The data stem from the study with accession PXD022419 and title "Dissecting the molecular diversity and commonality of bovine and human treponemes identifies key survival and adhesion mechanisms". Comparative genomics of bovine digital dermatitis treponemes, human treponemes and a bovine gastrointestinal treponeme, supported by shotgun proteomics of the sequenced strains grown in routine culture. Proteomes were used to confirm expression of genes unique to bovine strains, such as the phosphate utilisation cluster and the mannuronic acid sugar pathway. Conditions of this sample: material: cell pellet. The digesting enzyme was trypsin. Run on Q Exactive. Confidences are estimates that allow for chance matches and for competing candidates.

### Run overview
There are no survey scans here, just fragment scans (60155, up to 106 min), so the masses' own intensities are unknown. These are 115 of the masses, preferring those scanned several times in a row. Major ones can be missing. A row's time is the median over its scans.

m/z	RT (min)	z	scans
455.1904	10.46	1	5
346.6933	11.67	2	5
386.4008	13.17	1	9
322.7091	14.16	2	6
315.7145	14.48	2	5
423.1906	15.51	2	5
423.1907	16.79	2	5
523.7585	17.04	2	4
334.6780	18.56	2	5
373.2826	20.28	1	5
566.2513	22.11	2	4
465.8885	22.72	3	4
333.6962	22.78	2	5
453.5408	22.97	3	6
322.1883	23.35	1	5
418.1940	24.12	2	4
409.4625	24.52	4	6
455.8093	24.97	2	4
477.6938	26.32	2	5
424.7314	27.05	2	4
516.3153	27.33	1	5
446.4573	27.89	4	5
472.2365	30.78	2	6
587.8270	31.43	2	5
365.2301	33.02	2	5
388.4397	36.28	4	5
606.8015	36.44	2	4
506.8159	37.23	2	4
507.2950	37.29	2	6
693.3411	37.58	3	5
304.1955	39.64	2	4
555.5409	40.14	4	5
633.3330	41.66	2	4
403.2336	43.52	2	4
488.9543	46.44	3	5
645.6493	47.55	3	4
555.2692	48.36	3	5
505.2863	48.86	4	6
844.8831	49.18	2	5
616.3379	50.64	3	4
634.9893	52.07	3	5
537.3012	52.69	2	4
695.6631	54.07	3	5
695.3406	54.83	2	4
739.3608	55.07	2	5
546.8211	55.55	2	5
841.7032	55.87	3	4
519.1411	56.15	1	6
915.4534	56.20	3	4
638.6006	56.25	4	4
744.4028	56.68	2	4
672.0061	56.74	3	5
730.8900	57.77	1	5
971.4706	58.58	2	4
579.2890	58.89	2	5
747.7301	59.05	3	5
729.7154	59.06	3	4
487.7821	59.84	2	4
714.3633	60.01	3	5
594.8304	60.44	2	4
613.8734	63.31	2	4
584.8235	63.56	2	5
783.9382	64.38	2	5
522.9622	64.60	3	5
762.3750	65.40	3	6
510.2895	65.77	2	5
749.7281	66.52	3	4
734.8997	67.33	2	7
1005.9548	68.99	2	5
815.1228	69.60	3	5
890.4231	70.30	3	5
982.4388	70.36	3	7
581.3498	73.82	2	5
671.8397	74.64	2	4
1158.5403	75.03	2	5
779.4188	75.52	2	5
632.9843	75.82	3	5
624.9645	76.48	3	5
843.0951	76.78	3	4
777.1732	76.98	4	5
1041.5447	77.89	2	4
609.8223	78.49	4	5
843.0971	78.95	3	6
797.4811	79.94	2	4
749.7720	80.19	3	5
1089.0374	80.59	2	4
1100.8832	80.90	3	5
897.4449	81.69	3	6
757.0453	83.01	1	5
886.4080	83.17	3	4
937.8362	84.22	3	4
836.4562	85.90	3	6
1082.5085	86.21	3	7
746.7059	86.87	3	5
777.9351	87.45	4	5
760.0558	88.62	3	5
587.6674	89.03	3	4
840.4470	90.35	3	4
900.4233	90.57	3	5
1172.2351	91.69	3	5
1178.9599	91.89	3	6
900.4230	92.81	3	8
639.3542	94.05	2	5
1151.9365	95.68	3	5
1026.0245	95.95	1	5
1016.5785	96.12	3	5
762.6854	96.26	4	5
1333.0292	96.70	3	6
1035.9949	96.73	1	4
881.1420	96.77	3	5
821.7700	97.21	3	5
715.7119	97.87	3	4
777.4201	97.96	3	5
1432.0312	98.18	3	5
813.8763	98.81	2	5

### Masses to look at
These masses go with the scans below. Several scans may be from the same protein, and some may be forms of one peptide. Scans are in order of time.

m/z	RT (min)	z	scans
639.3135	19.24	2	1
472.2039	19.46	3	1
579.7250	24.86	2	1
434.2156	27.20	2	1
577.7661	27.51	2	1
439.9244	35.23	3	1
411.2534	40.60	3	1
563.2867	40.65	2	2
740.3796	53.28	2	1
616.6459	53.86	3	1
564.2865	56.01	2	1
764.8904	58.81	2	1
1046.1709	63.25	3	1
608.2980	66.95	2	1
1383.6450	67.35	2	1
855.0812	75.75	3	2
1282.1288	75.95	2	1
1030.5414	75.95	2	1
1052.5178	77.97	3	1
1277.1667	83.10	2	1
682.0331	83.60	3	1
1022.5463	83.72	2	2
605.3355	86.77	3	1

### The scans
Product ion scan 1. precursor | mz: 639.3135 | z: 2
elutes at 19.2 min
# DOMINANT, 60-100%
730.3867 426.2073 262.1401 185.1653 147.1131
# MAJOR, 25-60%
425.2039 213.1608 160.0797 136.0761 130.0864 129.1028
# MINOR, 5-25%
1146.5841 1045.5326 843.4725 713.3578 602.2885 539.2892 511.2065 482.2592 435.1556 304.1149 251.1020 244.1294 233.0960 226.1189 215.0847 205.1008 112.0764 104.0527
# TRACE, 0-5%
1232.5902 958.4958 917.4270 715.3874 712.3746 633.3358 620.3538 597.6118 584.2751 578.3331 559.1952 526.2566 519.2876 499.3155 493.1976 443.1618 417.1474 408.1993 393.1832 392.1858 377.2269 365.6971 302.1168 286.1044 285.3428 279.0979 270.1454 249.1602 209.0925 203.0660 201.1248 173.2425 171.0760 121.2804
Fragment matches:
- 730.3867: y6
- 147.1131: y1
- 129.1028: y1-H2O
- 130.0864: y1-NH3
- 843.4725: y7
- 1045.5326: y9
- 205.1008: a2
- 233.0960: b2
- 104.0527: imm M
- 304.1149: internal-TSD
- 435.1556: b4
- 713.3578: y6-NH3
- 215.0847: b2-H2O
- 1146.5841: y10
- 958.4958: y8
- 417.1474: b4-H2O
- 712.3746: y6-H2O
- 633.3358: y5
- 286.1044: internal-TSD-H2O
- 302.1168: b3-H2O
- 519.2876: y4
- 365.6971: y6 2+
Putative peptide: MTSDIPNRSEK (99%)
From: DNA-directed RNA polymerase subunit beta (rpoB, A0A0B7GX19, Treponema phagedenis)

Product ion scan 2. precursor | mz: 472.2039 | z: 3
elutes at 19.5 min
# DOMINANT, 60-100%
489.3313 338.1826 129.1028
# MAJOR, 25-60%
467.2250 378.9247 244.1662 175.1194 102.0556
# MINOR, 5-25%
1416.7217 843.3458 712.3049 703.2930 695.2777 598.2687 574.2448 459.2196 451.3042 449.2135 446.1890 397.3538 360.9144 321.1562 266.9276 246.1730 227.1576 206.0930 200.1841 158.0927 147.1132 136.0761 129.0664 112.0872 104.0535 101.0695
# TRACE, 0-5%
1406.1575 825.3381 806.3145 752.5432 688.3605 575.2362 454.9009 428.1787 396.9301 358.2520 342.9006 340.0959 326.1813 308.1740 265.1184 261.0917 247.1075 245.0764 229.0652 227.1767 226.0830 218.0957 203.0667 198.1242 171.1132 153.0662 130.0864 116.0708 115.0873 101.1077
Fragment matches:
- 338.1826: y2
- 467.2250: y3
- 175.1194: y1
- 102.0556: imm E
- 598.2687: y4
- 449.2135: y3-H2O
- 104.0535: imm M
- 101.0695: a2
- 574.2448: b6
- 158.0927: y1-NH3
- 136.0761: imm Y
- 321.1562: y2-NH3
- 712.3049: y5
- 446.1890: internal-KSDD
- 695.2777: y5-NH3
- 129.0664: b2
- 459.2196: b5
- 703.2930: b7
- 112.0872: imm R-NH3
- 203.0667: internal-SD
- 261.0917: internal-ME
- 245.0764: internal-DE
- 101.1077: imm K
- 326.1813: b4-H2O
Putative peptide: GAKSDDENMEYR (99%)
From: DNA-directed RNA polymerase subunit beta (rpoB, A0A0B7GX19, Treponema phagedenis)

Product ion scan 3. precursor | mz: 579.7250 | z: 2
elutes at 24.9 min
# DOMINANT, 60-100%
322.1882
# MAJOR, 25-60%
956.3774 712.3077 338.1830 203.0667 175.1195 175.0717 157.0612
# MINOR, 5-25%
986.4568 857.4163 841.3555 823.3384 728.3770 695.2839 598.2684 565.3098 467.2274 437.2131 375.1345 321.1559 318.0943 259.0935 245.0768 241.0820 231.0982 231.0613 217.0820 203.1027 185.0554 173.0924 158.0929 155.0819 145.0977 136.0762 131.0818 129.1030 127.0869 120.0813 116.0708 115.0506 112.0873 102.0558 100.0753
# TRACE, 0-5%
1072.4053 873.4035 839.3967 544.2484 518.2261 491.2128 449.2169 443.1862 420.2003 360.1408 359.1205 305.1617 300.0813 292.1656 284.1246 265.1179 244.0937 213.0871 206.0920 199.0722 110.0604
Compared with scan 2, this peptide measures about 256.15 Da lighter. The peaks in common include scan 2's y1, y2, y3, y4 and y5. Shifted by that mass: scan 2's b5 to 203.0667 (b2 here), b6 to 318.0943 (b3 here).
Fragment matches:
- 338.1830: y2
- 712.3077: y5
- 175.1195: y1
- 203.0667: b2
- 956.3774: y7
- 175.0717: a2
- 598.2684: y4
- 102.0558: imm E
- 841.3555: y6
- 467.2274: y3
- 158.0929: y1-NH3
- 136.0762: imm Y
- 318.0943: b3
- 245.0768: internal-DE
- 823.3384: y6-H2O
- 695.2839: y5-NH3
- 321.1559: y2-NH3
- 217.0820: internal-DE-CO
- 185.0554: b2-H2O
- 375.1345: internal-ENM
- 112.0873: imm R-NH3
- 231.0613: internal-DD
- 359.1205: internal-DEN
- 244.0937: internal-EN
- 300.0813: b3-H2O
- 449.2169: y3-H2O
Putative peptide: SDDENMEYR (99%)
From: DNA-directed RNA polymerase subunit beta (rpoB, A0A0B7GX19, Treponema phagedenis)

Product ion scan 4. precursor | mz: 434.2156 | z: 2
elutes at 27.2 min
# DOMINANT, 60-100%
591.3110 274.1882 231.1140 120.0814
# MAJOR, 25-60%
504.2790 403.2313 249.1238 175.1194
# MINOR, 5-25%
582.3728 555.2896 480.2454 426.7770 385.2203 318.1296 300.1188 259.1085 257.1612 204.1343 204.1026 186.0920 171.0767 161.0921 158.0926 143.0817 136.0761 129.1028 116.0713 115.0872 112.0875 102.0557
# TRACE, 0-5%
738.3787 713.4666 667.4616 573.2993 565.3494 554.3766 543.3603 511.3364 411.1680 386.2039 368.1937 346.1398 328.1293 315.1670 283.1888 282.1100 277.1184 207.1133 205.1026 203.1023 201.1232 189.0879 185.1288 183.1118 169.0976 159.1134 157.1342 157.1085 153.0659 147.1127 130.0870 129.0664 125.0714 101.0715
Fragment matches:
- 120.0814: imm F
- 591.3110: y5
- 274.1882: y2
- 175.1194: y1
- 249.1238: a2
- 403.2313: y3
- 504.2790: y4
- 158.0926: y1-NH3
- 102.0557: a1
- 171.0767: internal-ST-H2O
- 257.1612: y2-NH3
- 259.1085: b2-H2O
- 385.2203: y3-H2O
- 300.1188: internal-STE-H2O
- 161.0921: internal-ST-CO
- 318.1296: internal-STE
- 112.0875: imm R-NH3
- 738.3787: y6
- 189.0879: internal-ST
- 573.2993: y5-H2O
- 346.1398: b3-H2O
- 277.1184: b2
- 157.1085: y1-H2O
- 386.2039: y3-NH3
Putative peptide: EFSTEVR (99%)
From: DNA-directed RNA polymerase subunit beta (rpoB, A0A0B7GX19, Treponema phagedenis)

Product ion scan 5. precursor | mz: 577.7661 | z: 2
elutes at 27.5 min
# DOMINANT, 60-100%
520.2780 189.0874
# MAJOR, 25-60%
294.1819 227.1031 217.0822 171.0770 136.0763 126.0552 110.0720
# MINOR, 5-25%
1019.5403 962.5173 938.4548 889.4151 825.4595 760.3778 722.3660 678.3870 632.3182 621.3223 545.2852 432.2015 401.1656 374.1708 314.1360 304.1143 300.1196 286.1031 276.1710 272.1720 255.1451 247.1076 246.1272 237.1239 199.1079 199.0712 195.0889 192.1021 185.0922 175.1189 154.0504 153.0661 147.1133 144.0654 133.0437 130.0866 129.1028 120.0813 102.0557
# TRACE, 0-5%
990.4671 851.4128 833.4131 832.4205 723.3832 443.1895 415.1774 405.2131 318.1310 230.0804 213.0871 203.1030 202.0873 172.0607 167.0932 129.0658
Fragment matches:
- 189.0874: a2
- 520.2780: y4
- 217.0822: b2
- 294.1819: y2
- 129.1028: y1-H2O
- 102.0557: imm E
- 938.4548: y8
- 147.1133: y1
- 722.3660: y6
- 374.1708: internal-PEF
- 199.0712: b2-H2O
- 286.1031: b3-H2O
- 300.1196: internal-SET-H2O
- 120.0813: imm F
- 621.3223: y5
- 130.0866: y1-NH3
- 276.1710: y2-H2O
- 304.1143: b3
- 833.4131: y7-H2O
- 851.4128: y7
- 405.2131: y3-H2O
- 318.1310: internal-SET
Putative peptide: SESETTPEFK (99%)
From: DNA-directed RNA polymerase subunit beta (rpoB, A0A0B7GX19, Treponema phagedenis)

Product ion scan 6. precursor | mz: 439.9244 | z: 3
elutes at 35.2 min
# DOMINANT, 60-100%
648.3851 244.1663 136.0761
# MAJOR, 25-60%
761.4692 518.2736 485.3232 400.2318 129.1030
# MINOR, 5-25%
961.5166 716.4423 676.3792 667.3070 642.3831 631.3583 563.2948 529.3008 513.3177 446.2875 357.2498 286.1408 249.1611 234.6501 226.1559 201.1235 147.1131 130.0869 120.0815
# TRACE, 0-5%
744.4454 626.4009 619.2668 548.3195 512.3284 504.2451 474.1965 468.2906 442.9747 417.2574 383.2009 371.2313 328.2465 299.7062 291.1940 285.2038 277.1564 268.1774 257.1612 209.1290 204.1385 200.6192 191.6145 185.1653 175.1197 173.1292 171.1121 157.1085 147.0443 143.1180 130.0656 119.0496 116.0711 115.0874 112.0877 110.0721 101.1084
Fragment matches:
- 648.3851: a5
- 244.1663: y2
- 136.0761: imm Y
- 400.2318: b3
- 485.3232: a4
- 129.1030: y1-H2O
- 147.1131: y1
- 961.5166: b8
- 513.3177: b4
- 529.3008: y5
- 226.1559: y2-H2O
- 676.3792: b5
- 286.1408: internal-LGD
- 130.0869: y1-NH3
- 249.1611: internal-IY-CO
- 642.3831: y6
- 357.2498: y3
- 383.2009: b3-NH3
- 112.0877: imm R-NH3
- 200.6192: b3 2+
- 191.6145: b3-H2O 2+
- 143.1180: internal-LG-CO
- 285.2038: b2
- 268.1774: b2-NH3
- 277.1564: internal-IY
- 101.1084: imm K
- 257.1612: b4 2+
- 171.1121: internal-LG
Putative peptide: RKDIYLGDIPK (99%)
From: DNA-directed RNA polymerase subunit beta (rpoB, A0A0B7GX19, Treponema phagedenis)

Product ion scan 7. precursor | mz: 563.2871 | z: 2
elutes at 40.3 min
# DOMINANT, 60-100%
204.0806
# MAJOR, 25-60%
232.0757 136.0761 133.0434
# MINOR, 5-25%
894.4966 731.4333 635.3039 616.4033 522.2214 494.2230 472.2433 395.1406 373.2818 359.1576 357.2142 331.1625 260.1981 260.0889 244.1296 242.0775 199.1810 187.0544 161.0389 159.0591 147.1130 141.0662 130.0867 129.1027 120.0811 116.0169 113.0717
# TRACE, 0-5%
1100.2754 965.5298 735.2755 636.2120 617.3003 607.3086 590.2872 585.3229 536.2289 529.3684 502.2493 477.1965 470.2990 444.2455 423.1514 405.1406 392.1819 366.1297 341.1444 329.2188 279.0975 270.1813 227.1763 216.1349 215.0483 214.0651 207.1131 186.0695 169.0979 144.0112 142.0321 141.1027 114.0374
Fragment matches:
- 204.0806: a2
- 136.0761: imm Y
- 133.0434: a1
- 232.0757: b2
- 147.1130: y1
- 129.1027: y1-H2O
- 359.1576: internal-DSGV
- 130.0867: y1-NH3
- 260.1981: y2
- 244.1296: internal-SGV
- 373.2818: y3
- 894.4966: y8
- 616.4033: y6
- 731.4333: y7
- 357.2142: y7-H2O 2+
- 395.1406: b3
- 199.1810: internal-LI-CO
- 260.0889: internal-DSG
- 242.0775: internal-DSG-H2O
- 270.1813: internal-GVL
- 279.0975: internal-YD
- 529.3684: y5
- 423.1514: internal-YDSG
- 636.2120: b6-H2O
- 965.5298: y9
- 227.1763: internal-LI
- 366.1297: internal-YDS
- 735.2755: b7-H2O
- 214.0651: b2-H2O
Putative peptide: C[Carbamidomethyl]AYDSGVLIK (99%)
From: DNA-directed RNA polymerase subunit beta (rpoB, A0A0B7GX19, Treponema phagedenis)

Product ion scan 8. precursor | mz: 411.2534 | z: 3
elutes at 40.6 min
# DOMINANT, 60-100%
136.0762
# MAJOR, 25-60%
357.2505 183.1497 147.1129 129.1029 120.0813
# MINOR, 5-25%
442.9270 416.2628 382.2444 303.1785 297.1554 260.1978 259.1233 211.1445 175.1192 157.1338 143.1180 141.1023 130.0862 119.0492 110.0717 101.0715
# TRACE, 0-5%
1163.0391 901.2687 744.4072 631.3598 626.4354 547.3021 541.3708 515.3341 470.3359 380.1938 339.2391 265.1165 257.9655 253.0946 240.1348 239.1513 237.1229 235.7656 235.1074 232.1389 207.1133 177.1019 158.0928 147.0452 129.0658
Fragment matches:
- 136.0762: imm Y
- 357.2505: y3
- 147.1129: y1
- 183.1497: internal-IP-CO
- 129.1029: y1-H2O
- 260.1978: y2
- 211.1445: internal-IP
- 130.0862: y1-NH3
- 101.0715: a1
- 297.1554: b3-NH3
- 207.1133: internal-YA-CO
- 541.3708: y5
- 339.2391: y3-H2O
- 470.3359: y4
- 240.1348: b2-NH3
- 237.1229: internal-TY-CO
- 265.1165: internal-TY
- 744.4072: b7-H2O
- 235.1074: internal-YA
- 239.1513: b2-H2O
Putative peptide: QKGLTYAIPLK (98%)
From: DNA-directed RNA polymerase subunit beta (rpoB, A0A0B7GX19, Treponema phagedenis)

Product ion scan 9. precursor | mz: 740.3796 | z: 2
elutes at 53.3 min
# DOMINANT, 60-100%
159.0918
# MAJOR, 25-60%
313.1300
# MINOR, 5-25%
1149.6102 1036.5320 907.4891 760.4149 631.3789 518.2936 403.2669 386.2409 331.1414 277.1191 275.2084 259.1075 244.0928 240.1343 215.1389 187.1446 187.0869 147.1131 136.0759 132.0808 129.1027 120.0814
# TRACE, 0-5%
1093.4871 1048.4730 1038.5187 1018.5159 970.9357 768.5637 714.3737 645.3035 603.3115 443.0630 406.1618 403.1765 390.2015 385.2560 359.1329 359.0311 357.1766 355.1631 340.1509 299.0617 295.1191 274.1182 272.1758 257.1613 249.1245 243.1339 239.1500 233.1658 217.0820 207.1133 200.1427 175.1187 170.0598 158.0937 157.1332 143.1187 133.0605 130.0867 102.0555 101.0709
Fragment matches:
- 159.0918: imm W
- 313.1300: b3-H2O
- 129.1027: y1-H2O
- 1036.5320: y8
- 907.4891: y7
- 259.1075: internal-EF-H2O
- 331.1414: b3
- 120.0814: imm F
- 277.1191: internal-EF
- 215.1389: internal-LE-CO
- 403.2669: y3
- 518.2936: y4
- 386.2409: y3-NH3
- 275.2084: y2
- 147.1131: y1
- 244.0928: internal-DQ
- 631.3789: y5
- 760.4149: y6
- 1149.6102: y9
- 101.0709: imm Q
- 130.0867: y1-NH3
- 385.2560: y3-H2O
- 1018.5159: y8-H2O
- 243.1339: internal-LE
- 406.1618: internal-EFE
- 274.1182: internal-SW
- 249.1245: internal-EF-CO
- 357.1766: internal-IDQ
- 257.1613: internal-QK
- 390.2015: internal-LEF
- 102.0555: imm E
Putative peptide: GSWLEFEIDQKK (99%)
From: DNA-directed RNA polymerase subunit beta (rpoB, A0A0B7GX19, Treponema phagedenis)

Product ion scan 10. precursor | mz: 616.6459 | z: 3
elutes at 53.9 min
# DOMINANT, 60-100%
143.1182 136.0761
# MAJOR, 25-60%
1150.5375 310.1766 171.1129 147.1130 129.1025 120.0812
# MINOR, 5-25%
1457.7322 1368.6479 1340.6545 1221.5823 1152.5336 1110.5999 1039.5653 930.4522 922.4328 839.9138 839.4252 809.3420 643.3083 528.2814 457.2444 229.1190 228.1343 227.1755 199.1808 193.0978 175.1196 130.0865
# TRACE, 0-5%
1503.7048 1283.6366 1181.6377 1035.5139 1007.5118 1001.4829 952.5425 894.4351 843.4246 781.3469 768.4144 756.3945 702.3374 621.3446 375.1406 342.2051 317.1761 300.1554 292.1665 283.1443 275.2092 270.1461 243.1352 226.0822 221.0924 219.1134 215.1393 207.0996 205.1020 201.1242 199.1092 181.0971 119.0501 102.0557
Fragment matches:
- 143.1182: a2
- 136.0761: imm Y
- 120.0812: imm F
- 129.1025: y1-H2O
- 310.1766: y2
- 147.1130: y1
- 171.1129: b2
- 130.0865: y1-NH3
- 199.1808: internal-II-CO
- 193.0978: internal-GY-CO
- 528.2814: y4
- 1457.7322: y12
- 643.3083: y5
- 457.2444: y3
- 229.1190: internal-ID
- 228.1343: b3
- 227.1755: internal-II
- 292.1665: y2-H2O
- 221.0924: internal-GY
- 201.1242: internal-ID-CO
- 243.1352: internal-EI
- 215.1393: internal-EI-CO
- 219.1134: internal-AF
- 300.1554: internal-IDA
- 756.3945: y6
- 102.0557: imm E
- 342.2051: internal-IID
Putative peptide: AVGYSSREEIIDAFYK (99%)
From: DNA-directed RNA polymerase subunit beta (rpoB, A0A0B7GX19, Treponema phagedenis)

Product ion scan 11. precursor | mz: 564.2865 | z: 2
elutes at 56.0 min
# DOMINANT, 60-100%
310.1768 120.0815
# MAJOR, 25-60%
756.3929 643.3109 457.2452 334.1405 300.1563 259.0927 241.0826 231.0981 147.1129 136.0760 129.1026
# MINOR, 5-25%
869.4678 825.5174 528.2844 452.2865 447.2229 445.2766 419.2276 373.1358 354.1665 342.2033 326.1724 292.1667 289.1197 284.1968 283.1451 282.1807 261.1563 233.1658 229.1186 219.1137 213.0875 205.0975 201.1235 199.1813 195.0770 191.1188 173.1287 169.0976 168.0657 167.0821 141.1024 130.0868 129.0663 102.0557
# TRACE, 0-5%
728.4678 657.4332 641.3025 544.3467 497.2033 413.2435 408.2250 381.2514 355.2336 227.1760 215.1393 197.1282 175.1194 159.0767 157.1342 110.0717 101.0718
Compared with scan 10, the neutral mass is about 720.36 Da lighter. The peaks in common include scan 10's y1, y2, y3, y4, y5 and y6.
Fragment matches:
- 120.0815: imm F
- 310.1768: y2
- 231.0981: a2
- 643.3109: y5
- 147.1129: y1
- 136.0760: imm Y
- 129.1026: y1-H2O
- 334.1405: internal-DAF
- 300.1563: internal-IDA
- 756.3929: y6
- 259.0927: b2
- 241.0826: b2-H2O
- 457.2452: y3
- 102.0557: a1
- 229.1186: internal-ID
- 528.2844: y4
- 130.0868: y1-NH3
- 199.1813: internal-II-CO
- 342.2033: internal-IID
- 447.2229: internal-IDAF
- 292.1667: y2-H2O
- 191.1188: internal-AF-CO
- 354.1665: b3-H2O
- 219.1137: internal-AF
- 201.1235: internal-ID-CO
- 497.2033: internal-DAFY
- 227.1760: internal-II
Putative peptide: EEIIDAFYK (99%)
From: DNA-directed RNA polymerase subunit beta (rpoB, A0A0B7GX19, Treponema phagedenis)
Likely co-fragmented peptide: FGVPAIVAINK/2 at m/z 564.84, with b2 205.0975, y2 261.1563, y4 445.2766, y5 544.3467, y6 657.4332, y7 728.4678, y8 825.5174

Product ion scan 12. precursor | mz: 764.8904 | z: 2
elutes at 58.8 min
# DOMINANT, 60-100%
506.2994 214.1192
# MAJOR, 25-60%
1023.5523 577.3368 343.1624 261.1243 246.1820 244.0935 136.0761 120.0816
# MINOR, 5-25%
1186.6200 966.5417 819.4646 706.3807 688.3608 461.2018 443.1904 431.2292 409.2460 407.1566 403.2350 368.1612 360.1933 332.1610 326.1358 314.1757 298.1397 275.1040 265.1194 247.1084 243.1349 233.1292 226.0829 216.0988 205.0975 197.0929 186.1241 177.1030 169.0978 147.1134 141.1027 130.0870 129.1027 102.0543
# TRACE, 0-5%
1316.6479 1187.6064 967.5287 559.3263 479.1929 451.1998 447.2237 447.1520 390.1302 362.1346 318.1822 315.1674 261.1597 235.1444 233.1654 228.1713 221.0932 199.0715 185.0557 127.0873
Fragment matches:
- 506.2994: y4
- 214.1192: b2
- 261.1243: internal-PY
- 120.0816: imm F
- 136.0761: imm Y
- 577.3368: y5
- 343.1624: b3
- 244.0935: internal-NE
- 246.1820: y2
- 1023.5523: y9
- 169.0978: internal-AP
- 197.0929: b2-NH3
- 360.1933: internal-PYV
- 233.1292: internal-PY-CO
- 819.4646: y7
- 326.1358: b3-NH3
- 706.3807: y6
- 129.1027: y1-H2O
- 147.1134: y1
- 226.0829: internal-NE-H2O
- 332.1610: internal-APY
- 186.1241: a2
- 461.2018: internal-EAPY
- 130.0870: y1-NH3
- 216.0988: internal-NE-CO
- 1186.6200: y10
- 409.2460: y3
- 243.1349: internal-LE
- 431.2292: internal-APYV
- 141.1027: internal-AP-CO
- 407.1566: internal-NEY
- 368.1612: internal-YGF
- 102.0543: imm E
- 298.1397: internal-EAP
- 177.1030: internal-GF-CO
- 205.0975: internal-GF
- 966.5417: y8
- 228.1713: y2-H2O
- 315.1674: a3
- 318.1822: internal-GFL
- 261.1597: internal-FL
- 221.0932: internal-YG
- 447.2237: internal-GFLE
- 233.1654: internal-FL-CO
Putative peptide: VNEYGFLEAPYVK (99%)
From: DNA-directed RNA polymerase subunit beta (rpoB, A0A0B7GX19, Treponema phagedenis)

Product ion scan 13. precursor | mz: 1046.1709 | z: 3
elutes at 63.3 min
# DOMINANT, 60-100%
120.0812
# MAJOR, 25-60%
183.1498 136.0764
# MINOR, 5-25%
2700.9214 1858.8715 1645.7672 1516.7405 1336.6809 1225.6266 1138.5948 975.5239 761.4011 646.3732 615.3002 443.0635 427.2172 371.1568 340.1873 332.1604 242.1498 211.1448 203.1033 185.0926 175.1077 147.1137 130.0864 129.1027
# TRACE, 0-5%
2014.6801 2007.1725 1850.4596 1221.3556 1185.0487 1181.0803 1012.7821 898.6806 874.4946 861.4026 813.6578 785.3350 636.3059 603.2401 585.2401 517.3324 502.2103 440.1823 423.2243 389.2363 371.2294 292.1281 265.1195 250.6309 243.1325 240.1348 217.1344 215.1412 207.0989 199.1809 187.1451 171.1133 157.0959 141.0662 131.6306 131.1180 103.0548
Fragment matches:
- 120.0812: imm F
- 183.1498: internal-PI-CO
- 136.0764: imm Y
- 185.0926: b2-H2O
- 211.1448: internal-PI
- 1225.6266: y10
- 646.3732: y5
- 340.1873: internal-PIE
- 371.1568: internal-PTGD
- 130.0864: y1-NH3
- 129.1027: y1-H2O
- 332.1604: b3-H2O
- 1516.7405: y12
- 147.1137: y1
- 1138.5948: y9
- 427.2172: internal-PIES
- 175.1077: a2
- 975.5239: y8
- 1336.6809: y11-NH3
- 761.4011: y6
- 1645.7672: y13
- 203.1033: b2
- 874.4946: y7
- 517.3324: y4
- 292.1281: internal-YQ
- 1181.0803: y20 2+
- 265.1195: internal-YT
- 502.2103: internal-DEKE
- 243.1325: internal-IE
- 603.2401: internal-PTGDMT
- 371.2294: y3-H2O
- 389.2363: y3
Putative peptide: TTFPIESPTGDMTLEYQSYTLDEKEIK (99%)
From: DNA-directed RNA polymerase subunit beta (rpoB, A0A0B7GX19, Treponema phagedenis)

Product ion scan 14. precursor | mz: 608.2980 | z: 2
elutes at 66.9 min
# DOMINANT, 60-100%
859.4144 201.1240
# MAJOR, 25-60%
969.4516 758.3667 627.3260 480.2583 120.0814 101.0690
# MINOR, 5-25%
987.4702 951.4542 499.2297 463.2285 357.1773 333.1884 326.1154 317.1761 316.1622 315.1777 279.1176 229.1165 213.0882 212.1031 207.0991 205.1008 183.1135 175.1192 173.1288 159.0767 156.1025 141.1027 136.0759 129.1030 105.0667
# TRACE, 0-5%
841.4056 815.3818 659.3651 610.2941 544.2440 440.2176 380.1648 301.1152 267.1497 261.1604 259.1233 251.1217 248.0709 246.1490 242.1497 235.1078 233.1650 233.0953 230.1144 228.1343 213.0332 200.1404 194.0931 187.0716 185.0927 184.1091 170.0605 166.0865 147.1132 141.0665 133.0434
Fragment matches:
- 201.1240: a2
- 859.4144: y7
- 120.0814: imm F
- 627.3260: y5
- 758.3667: y6
- 480.2583: y4
- 175.1192: y1
- 987.4702: y8
- 229.1165: b2
- 212.1031: internal-QT-H2O
- 333.1884: y3
- 315.1777: y3-H2O
- 316.1622: y3-NH3
- 279.1176: internal-MF
- 205.1008: internal-TM-CO
- 463.2285: y4-NH3
- 357.1773: b3
- 159.0767: internal-SA
- 233.0953: internal-TM
- 251.1217: internal-MF-CO
- 380.1648: internal-TMF
- 141.0665: internal-SA-H2O
- 841.4056: y7-H2O
- 610.2941: y5-NH3
- 230.1144: internal-QT
- 242.1497: internal-LQ
- 440.2176: b4-H2O
- 235.1078: internal-FS
Putative peptide: DLQTMFFSAR (99%)
From: DNA-directed RNA polymerase subunit beta (rpoB, A0A0B7GX19, Treponema phagedenis)

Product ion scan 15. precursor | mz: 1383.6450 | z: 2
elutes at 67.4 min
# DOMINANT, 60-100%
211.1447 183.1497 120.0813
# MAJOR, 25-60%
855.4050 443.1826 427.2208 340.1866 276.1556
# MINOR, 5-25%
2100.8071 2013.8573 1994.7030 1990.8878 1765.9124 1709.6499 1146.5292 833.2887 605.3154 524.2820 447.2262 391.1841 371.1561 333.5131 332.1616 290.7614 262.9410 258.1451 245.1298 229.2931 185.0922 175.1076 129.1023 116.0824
Compared with scan 13, this peptide measures about 370.22 Da lighter. Shifted by that mass: that scan's y5 to 276.1556 (y2 here), y6 to 391.1841 (y3 here), y8 to 605.3154 (y5 here), y10 to 855.4050 (y7 here).
Fragment matches:
- 120.0813: imm F
- 340.1866: internal-PIE
- 427.2208: internal-PIES
- 855.4050: y7
- 276.1556: y2
- 332.1616: b3-H2O
- 1990.8878: y17
- 185.0922: b2-H2O
- 371.1561: internal-PTGD
- 391.1841: y3
- 1146.5292: b11
- 258.1451: y2-H2O
- 605.3154: y5
- 447.2262: b4
- 175.1076: a2
- 129.1023: y1-H2O
Putative peptide: TTFPIESPTGDMTLEYQSYTLDEK (90%)
From: DNA-directed RNA polymerase subunit beta (rpoB, A0A0B7GX19, Treponema phagedenis)

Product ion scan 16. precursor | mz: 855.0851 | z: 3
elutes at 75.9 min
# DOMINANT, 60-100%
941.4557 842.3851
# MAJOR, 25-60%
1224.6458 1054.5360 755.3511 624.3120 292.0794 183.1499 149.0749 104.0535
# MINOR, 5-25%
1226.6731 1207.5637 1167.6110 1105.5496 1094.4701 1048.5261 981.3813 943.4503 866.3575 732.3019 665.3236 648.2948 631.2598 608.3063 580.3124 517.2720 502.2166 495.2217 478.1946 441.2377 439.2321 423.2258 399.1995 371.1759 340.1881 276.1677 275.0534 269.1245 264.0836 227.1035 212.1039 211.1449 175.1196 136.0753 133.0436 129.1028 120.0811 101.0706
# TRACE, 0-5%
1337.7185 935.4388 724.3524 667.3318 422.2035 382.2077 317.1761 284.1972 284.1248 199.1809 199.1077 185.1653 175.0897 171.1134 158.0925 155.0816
Fragment matches:
- 842.3851: y7
- 941.4557: y8
- 1224.6458: y11
- 1054.5360: y9
- 292.0794: b2
- 755.3511: y6
- 183.1499: internal-PI-CO
- 624.3120: y5
- 104.0535: imm M
- 340.1881: internal-PIE
- 608.3063: internal-PEGPNI
- 175.1196: y1
- 211.1449: internal-PI
- 441.2377: internal-PIET
- 212.1039: internal-PN
- 495.2217: internal-PEGPN
- 732.3019: b6
- 1094.4701: b10-H2O
- 439.2321: y3
- 264.0836: a2
- 269.1245: internal-GPN
- 502.2166: b4
- 136.0753: imm Y
- 227.1035: internal-PE
- 276.1677: y2
- 631.2598: b5
- 133.0436: imm C(cam)
- 371.1759: internal-C[Carbamidomethyl]PI
- 1337.7185: y12
- 284.1248: internal-PEG
- 382.2077: internal-GPNI
- 199.1077: internal-TP
- 422.2035: y3-NH3
- 155.0816: internal-GP
- 284.1972: internal-IGL
- 667.3318: internal-PIETPE
- 171.1134: internal-IG
- 158.0925: y1-NH3
Putative peptide: MC[Carbamidomethyl]PIETPEGPNIGLIVSMANYTR (99%)
From: DNA-directed RNA polymerase subunit beta (rpoB, A0A0B7GX19, Treponema phagedenis)

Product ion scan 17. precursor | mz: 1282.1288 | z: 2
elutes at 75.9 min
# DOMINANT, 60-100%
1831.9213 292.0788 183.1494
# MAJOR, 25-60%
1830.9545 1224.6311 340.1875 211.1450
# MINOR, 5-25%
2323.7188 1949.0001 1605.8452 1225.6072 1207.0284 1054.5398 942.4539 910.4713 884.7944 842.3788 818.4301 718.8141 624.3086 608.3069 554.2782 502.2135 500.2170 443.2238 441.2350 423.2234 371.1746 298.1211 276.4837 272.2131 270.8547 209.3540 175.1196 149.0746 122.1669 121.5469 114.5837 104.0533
The same neutral mass as scan 16, in a different charge state and at about the same time. Recurring here: that scan's b2, b4, y1, y5, y7, y9 and y11.
Fragment matches:
- 1831.9213: y17
- 292.0788: b2
- 1224.6311: y11
- 340.1875: internal-PIE
- 441.2350: internal-PIET
- 1605.8452: y15
- 842.3788: y7
- 1054.5398: y9
- 371.1746: internal-C[Carbamidomethyl]PI
- 104.0533: imm M
- 624.3086: y5
- 500.2170: internal-C[Carbamidomethyl]PIE
- 175.1196: y1
- 608.3069: internal-PEGPNI
- 502.2135: b4
Putative peptide: MC[Carbamidomethyl]PIETPEGPNIGLIVSMANYTR (90%)
From: DNA-directed RNA polymerase subunit beta (rpoB, A0A0B7GX19, Treponema phagedenis)

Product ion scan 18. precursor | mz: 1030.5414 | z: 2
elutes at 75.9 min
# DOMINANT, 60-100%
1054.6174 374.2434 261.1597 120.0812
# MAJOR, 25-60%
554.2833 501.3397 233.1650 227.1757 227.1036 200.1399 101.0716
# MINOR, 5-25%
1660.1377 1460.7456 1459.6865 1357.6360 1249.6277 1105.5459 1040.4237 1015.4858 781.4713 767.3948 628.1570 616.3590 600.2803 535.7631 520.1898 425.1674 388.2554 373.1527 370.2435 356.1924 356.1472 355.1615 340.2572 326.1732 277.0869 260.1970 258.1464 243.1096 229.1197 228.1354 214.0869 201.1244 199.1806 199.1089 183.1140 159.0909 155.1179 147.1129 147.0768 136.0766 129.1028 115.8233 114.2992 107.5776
Fragment matches:
- 120.0812: imm F
- 1054.6174: y9
- 200.1399: a2
- 554.2833: internal-PDLID
- 101.0716: imm Q
- 501.3397: y4
- 326.1732: internal-LPD
- 388.2554: y3
- 228.1354: b2
- 147.1129: y1
- 260.1970: y2
- 356.1924: b3
- 129.1028: y1-H2O
- 600.2803: b5-NH3
- 370.2435: y3-H2O
Putative peptide: NIQNFM[Oxidation]ELPDLIDIQLK (99%)
From: DNA-directed RNA polymerase subunit beta (rpoB, A0A0B7GX19, Treponema phagedenis)

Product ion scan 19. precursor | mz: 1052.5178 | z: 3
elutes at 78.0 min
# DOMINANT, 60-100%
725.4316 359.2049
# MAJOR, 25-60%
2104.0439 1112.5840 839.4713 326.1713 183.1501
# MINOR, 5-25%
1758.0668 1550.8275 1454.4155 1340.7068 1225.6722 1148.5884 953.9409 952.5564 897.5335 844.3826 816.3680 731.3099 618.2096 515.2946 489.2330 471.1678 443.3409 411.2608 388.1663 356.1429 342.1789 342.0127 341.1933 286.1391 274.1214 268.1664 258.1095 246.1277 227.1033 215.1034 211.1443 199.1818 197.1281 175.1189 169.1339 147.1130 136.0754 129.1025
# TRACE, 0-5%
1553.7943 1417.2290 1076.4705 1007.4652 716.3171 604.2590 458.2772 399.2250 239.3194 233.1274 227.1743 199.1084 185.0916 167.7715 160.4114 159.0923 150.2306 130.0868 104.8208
Fragment matches:
- 359.2049: y3
- 725.4316: y7
- 326.1713: internal-PLD
- 1112.5840: y10
- 839.4713: y8
- 183.1501: internal-LP-CO
- 175.1189: y1
- 211.1443: internal-LP
- 515.2946: y5
- 618.2096: internal-PEEDM[Oxidation]
- 1225.6722: y11
- 199.1818: a2
- 227.1033: internal-PE
- 246.1277: internal-IC[Carbamidomethyl]-CO
- 169.1339: internal-VP-CO
- 1340.7068: y12
- 1550.8275: y14
- 952.5564: y9
- 844.3826: b7
- 388.1663: internal-C[Carbamidomethyl]LN
- 197.1281: internal-VP
- 268.1664: internal-PLG
- 136.0754: imm Y
- 356.1429: internal-PEE
- 274.1214: internal-IC[Carbamidomethyl]
- 341.1933: y3-H2O
- 342.1789: y3-NH3
- 489.2330: internal-PYLD
- 227.1743: b2
- 199.1084: internal-TP
- 604.2590: internal-PYLDD
- 458.2772: y4
- 185.0916: internal-PS
Putative peptide: ILPEEDM[Oxidation]PYLDDGTPLDIC[Carbamidomethyl]LNPLGVPSR (90%)
From: DNA-directed RNA polymerase subunit beta (rpoB, A0A0B7GX19, Treponema phagedenis)

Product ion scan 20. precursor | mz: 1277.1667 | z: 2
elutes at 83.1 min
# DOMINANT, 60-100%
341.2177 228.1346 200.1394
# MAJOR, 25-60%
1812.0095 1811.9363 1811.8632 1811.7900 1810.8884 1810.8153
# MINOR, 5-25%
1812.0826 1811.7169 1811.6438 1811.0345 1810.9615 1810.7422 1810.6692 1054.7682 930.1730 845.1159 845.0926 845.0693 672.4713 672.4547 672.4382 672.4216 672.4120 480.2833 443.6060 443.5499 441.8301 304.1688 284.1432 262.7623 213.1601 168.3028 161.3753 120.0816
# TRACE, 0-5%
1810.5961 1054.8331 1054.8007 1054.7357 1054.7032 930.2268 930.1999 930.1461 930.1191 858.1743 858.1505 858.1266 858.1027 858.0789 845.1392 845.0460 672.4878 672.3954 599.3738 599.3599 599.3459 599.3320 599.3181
Fragment matches:
- 228.1346: b2
- 200.1394: a2
- 341.2177: b3
- 1810.8884: y15
- 672.4382: y6
- 120.0816: imm F
- 480.2833: b5-NH3
Putative peptide: NILVGFVPWNGYNYEDAILISR (60%)
From: DNA-directed RNA polymerase subunit beta (rpoB, A0A0B7GX19, Treponema phagedenis), if the peptide is right

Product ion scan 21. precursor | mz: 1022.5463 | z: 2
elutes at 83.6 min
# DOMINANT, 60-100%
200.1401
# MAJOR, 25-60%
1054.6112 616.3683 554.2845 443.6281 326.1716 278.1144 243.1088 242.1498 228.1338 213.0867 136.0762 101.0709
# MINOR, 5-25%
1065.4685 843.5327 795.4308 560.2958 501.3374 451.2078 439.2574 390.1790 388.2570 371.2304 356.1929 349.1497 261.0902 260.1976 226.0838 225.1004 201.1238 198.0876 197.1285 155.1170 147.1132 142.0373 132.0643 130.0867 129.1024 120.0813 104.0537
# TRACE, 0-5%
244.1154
Relative to scan 18, this peptide measures about 15.99 Da lighter. Recurring here: that scan's b2, b3, y1, y2, y3, y4 and y9.
Fragment matches:
- 200.1401: a2
- 1054.6112: y9
- 243.1088: internal-QN
- 228.1338: b2
- 554.2845: internal-PDLID
- 101.0709: imm Q
- 326.1716: internal-LPD
- 213.0867: internal-PD
- 616.3683: y5
- 242.1498: internal-IQ
- 388.2570: y3
- 356.1929: b3
- 501.3374: y4
- 439.2574: internal-LPDL
- 390.1790: internal-QNF
- 120.0813: imm F
- 129.1024: y1-H2O
- 260.1976: y2
- 104.0537: imm M
- 371.2304: y3-NH3
- 147.1132: y1
- 130.0867: y1-NH3
- 261.0902: internal-ME
Putative peptide: NIQNFMELPDLIDIQLK (99%)
From: DNA-directed RNA polymerase subunit beta (rpoB, A0A0B7GX19, Treponema phagedenis)

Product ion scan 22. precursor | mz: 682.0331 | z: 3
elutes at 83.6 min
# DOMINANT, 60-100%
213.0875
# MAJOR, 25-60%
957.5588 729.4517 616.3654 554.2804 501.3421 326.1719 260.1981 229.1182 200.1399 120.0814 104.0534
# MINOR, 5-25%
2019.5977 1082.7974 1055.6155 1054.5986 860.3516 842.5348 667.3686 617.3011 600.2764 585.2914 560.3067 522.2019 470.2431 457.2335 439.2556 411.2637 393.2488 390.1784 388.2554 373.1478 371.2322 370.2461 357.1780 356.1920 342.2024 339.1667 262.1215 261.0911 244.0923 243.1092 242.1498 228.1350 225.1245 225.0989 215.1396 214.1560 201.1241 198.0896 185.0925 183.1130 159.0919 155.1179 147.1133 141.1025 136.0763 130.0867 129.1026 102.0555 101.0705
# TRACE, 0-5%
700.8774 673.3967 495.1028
The same neutral mass as scan 21, in a different charge state and at about the same time. Recurring here: that scan's b2, b3, y1, y2, y3, y4, y5 and y9.
Fragment matches:
- 213.0875: internal-PD
- 326.1719: internal-LPD
- 200.1399: a2
- 120.0814: imm F
- 554.2804: internal-PDLID
- 501.3421: y4
- 616.3654: y5
- 729.4517: y6
- 104.0534: imm M
- 957.5588: y8
- 260.1981: y2
- 229.1182: internal-DL
- 242.1498: internal-IQ
- 1054.5986: y9
- 101.0705: imm Q
- 228.1350: b2
- 185.0925: internal-PD-CO
- 201.1241: internal-DL-CO
- 357.1780: internal-DIQ
- 243.1092: internal-QN
- 342.2024: internal-DLI
- 356.1920: b3
- 842.5348: y7
- 147.1133: y1
- 129.1026: y1-H2O
- 130.0867: y1-NH3
- 617.3011: b5
- 102.0555: imm E
- 390.1784: internal-QNF
- 261.0911: internal-ME
- 370.2461: y3-H2O
- 388.2554: y3
- 470.2431: b4
- 600.2764: b5-NH3
- 371.2322: y3-NH3
- 439.2556: internal-LPDL
- 667.3686: internal-PDLIDI
- 339.1667: b3-NH3
- 214.1560: internal-IQ-CO
- 860.3516: b7-NH3
- 522.2019: internal-NFME
Putative peptide: NIQNFMELPDLIDIQLK (99%)
From: DNA-directed RNA polymerase subunit beta (rpoB, A0A0B7GX19, Treponema phagedenis)

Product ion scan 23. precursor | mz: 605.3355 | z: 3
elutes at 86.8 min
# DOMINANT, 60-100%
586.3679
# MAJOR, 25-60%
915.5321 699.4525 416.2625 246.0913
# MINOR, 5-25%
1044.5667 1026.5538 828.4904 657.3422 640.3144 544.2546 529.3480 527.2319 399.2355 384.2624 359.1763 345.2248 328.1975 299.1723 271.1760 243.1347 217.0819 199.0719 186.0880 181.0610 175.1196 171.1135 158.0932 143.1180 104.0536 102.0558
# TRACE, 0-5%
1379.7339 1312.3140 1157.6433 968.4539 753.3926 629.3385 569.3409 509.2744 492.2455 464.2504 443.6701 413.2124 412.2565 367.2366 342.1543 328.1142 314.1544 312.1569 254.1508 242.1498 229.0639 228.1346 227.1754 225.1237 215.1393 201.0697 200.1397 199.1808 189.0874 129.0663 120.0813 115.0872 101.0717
Fragment matches:
- 586.3679: y6
- 699.4525: y7
- 416.2625: y4
- 246.0913: b2
- 915.5321: y9
- 175.1196: y1
- 345.2248: y3
- 102.0558: imm E
- 299.1723: internal-IGQ
- 529.3480: y5
- 1044.5667: y10
- 657.3422: b6
- 544.2546: b5
- 186.0880: internal-GQ
- 199.0719: internal-ES-H2O
- 143.1180: internal-IG-CO
- 104.0536: imm M
- 217.0819: internal-ES
- 158.0932: y1-NH3
- 243.1347: internal-LE
- 640.3144: b6-NH3
- 171.1135: internal-IG
- 359.1763: b3
- 1026.5538: y10-H2O
- 828.4904: y8
- 271.1760: y2-NH3
- 527.2319: b5-NH3
- 328.1975: y3-NH3
- 399.2355: y4-NH3
- 229.0639: b2-NH3
- 412.2565: internal-IGQI
- 189.0874: internal-ES-CO
- 200.1397: internal-NI-CO
- 215.1393: internal-LE-CO
- 242.1498: internal-QI
- 753.3926: b7-NH3
- 569.3409: y6-NH3
- 228.1346: internal-NI
- 199.1808: internal-IL-CO
- 101.0717: imm Q
- 227.1754: internal-IL
- 1157.6433: y11
- 225.1237: internal-LE-H2O
- 129.0663: internal-AG
- 342.1543: b3-NH3
- 413.2124: internal-NIGQ
Putative peptide: MNIGQILESELGLAGLR (99%)
From: DNA-directed RNA polymerase subunit beta (rpoB, A0A0B7GX19, Treponema phagedenis)

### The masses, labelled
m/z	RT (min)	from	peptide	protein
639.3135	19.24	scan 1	MTSDIPNRSEK	rpoB
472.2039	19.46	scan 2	GAKSDDENMEYR	rpoB
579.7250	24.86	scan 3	SDDENMEYR	rpoB
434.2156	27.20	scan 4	EFSTEVR	rpoB
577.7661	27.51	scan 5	SESETTPEFK	rpoB
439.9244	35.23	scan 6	RKDIYLGDIPK	rpoB
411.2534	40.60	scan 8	QKGLTYAIPLK	rpoB
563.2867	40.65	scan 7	C[Carbamidomethyl]AYDSGVLIK	rpoB
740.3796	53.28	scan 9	GSWLEFEIDQKK	rpoB
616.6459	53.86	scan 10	AVGYSSREEIIDAFYK	rpoB
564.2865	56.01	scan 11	EEIIDAFYK	rpoB
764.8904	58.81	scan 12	VNEYGFLEAPYVK	rpoB
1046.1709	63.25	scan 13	TTFPIESPTGDMTLEYQSYTLDEKEIK	rpoB
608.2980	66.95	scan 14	DLQTMFFSAR	rpoB
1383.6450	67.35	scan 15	TTFPIESPTGDMTLEYQSYTLDEK	rpoB
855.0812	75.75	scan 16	MC[Carbamidomethyl]PIETPEGPNIGLIVSMANYTR	rpoB
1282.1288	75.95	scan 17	MC[Carbamidomethyl]PIETPEGPNIGLIVSMANYTR	rpoB
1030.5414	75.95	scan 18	NIQNFM[Oxidation]ELPDLIDIQLK	rpoB
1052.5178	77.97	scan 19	ILPEEDM[Oxidation]PYLDDGTPLDIC[Carbamidomethyl]LNPLGVPSR	rpoB
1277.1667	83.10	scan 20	NILVGFVPWNGYNYEDAILISR (uncertain)	rpoB, if the peptide is right
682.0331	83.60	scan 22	NIQNFMELPDLIDIQLK	rpoB
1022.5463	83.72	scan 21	NIQNFMELPDLIDIQLK	rpoB
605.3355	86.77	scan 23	MNIGQILESELGLAGLR	rpoB

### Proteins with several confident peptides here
- Scans 1, 2, 3, 4, 5, 6, 7, 8, 9, 10, 11, 12, 13, 14, 15, 16, 17, 18, 19, 21, 22 and 23: 19 peptides of DNA-directed RNA polymerase subunit beta (rpoB, A0A0B7GX19, Treponema phagedenis). These scans cover residues 16-32, 68-94, 102-112, 127-137, 181-192, 213-228, 351-360, 525-560, 675-684, 705-716, 799-805, 814-824, 855-864 and 943-987 of its 1174 residues. Scan 20 may belong here too.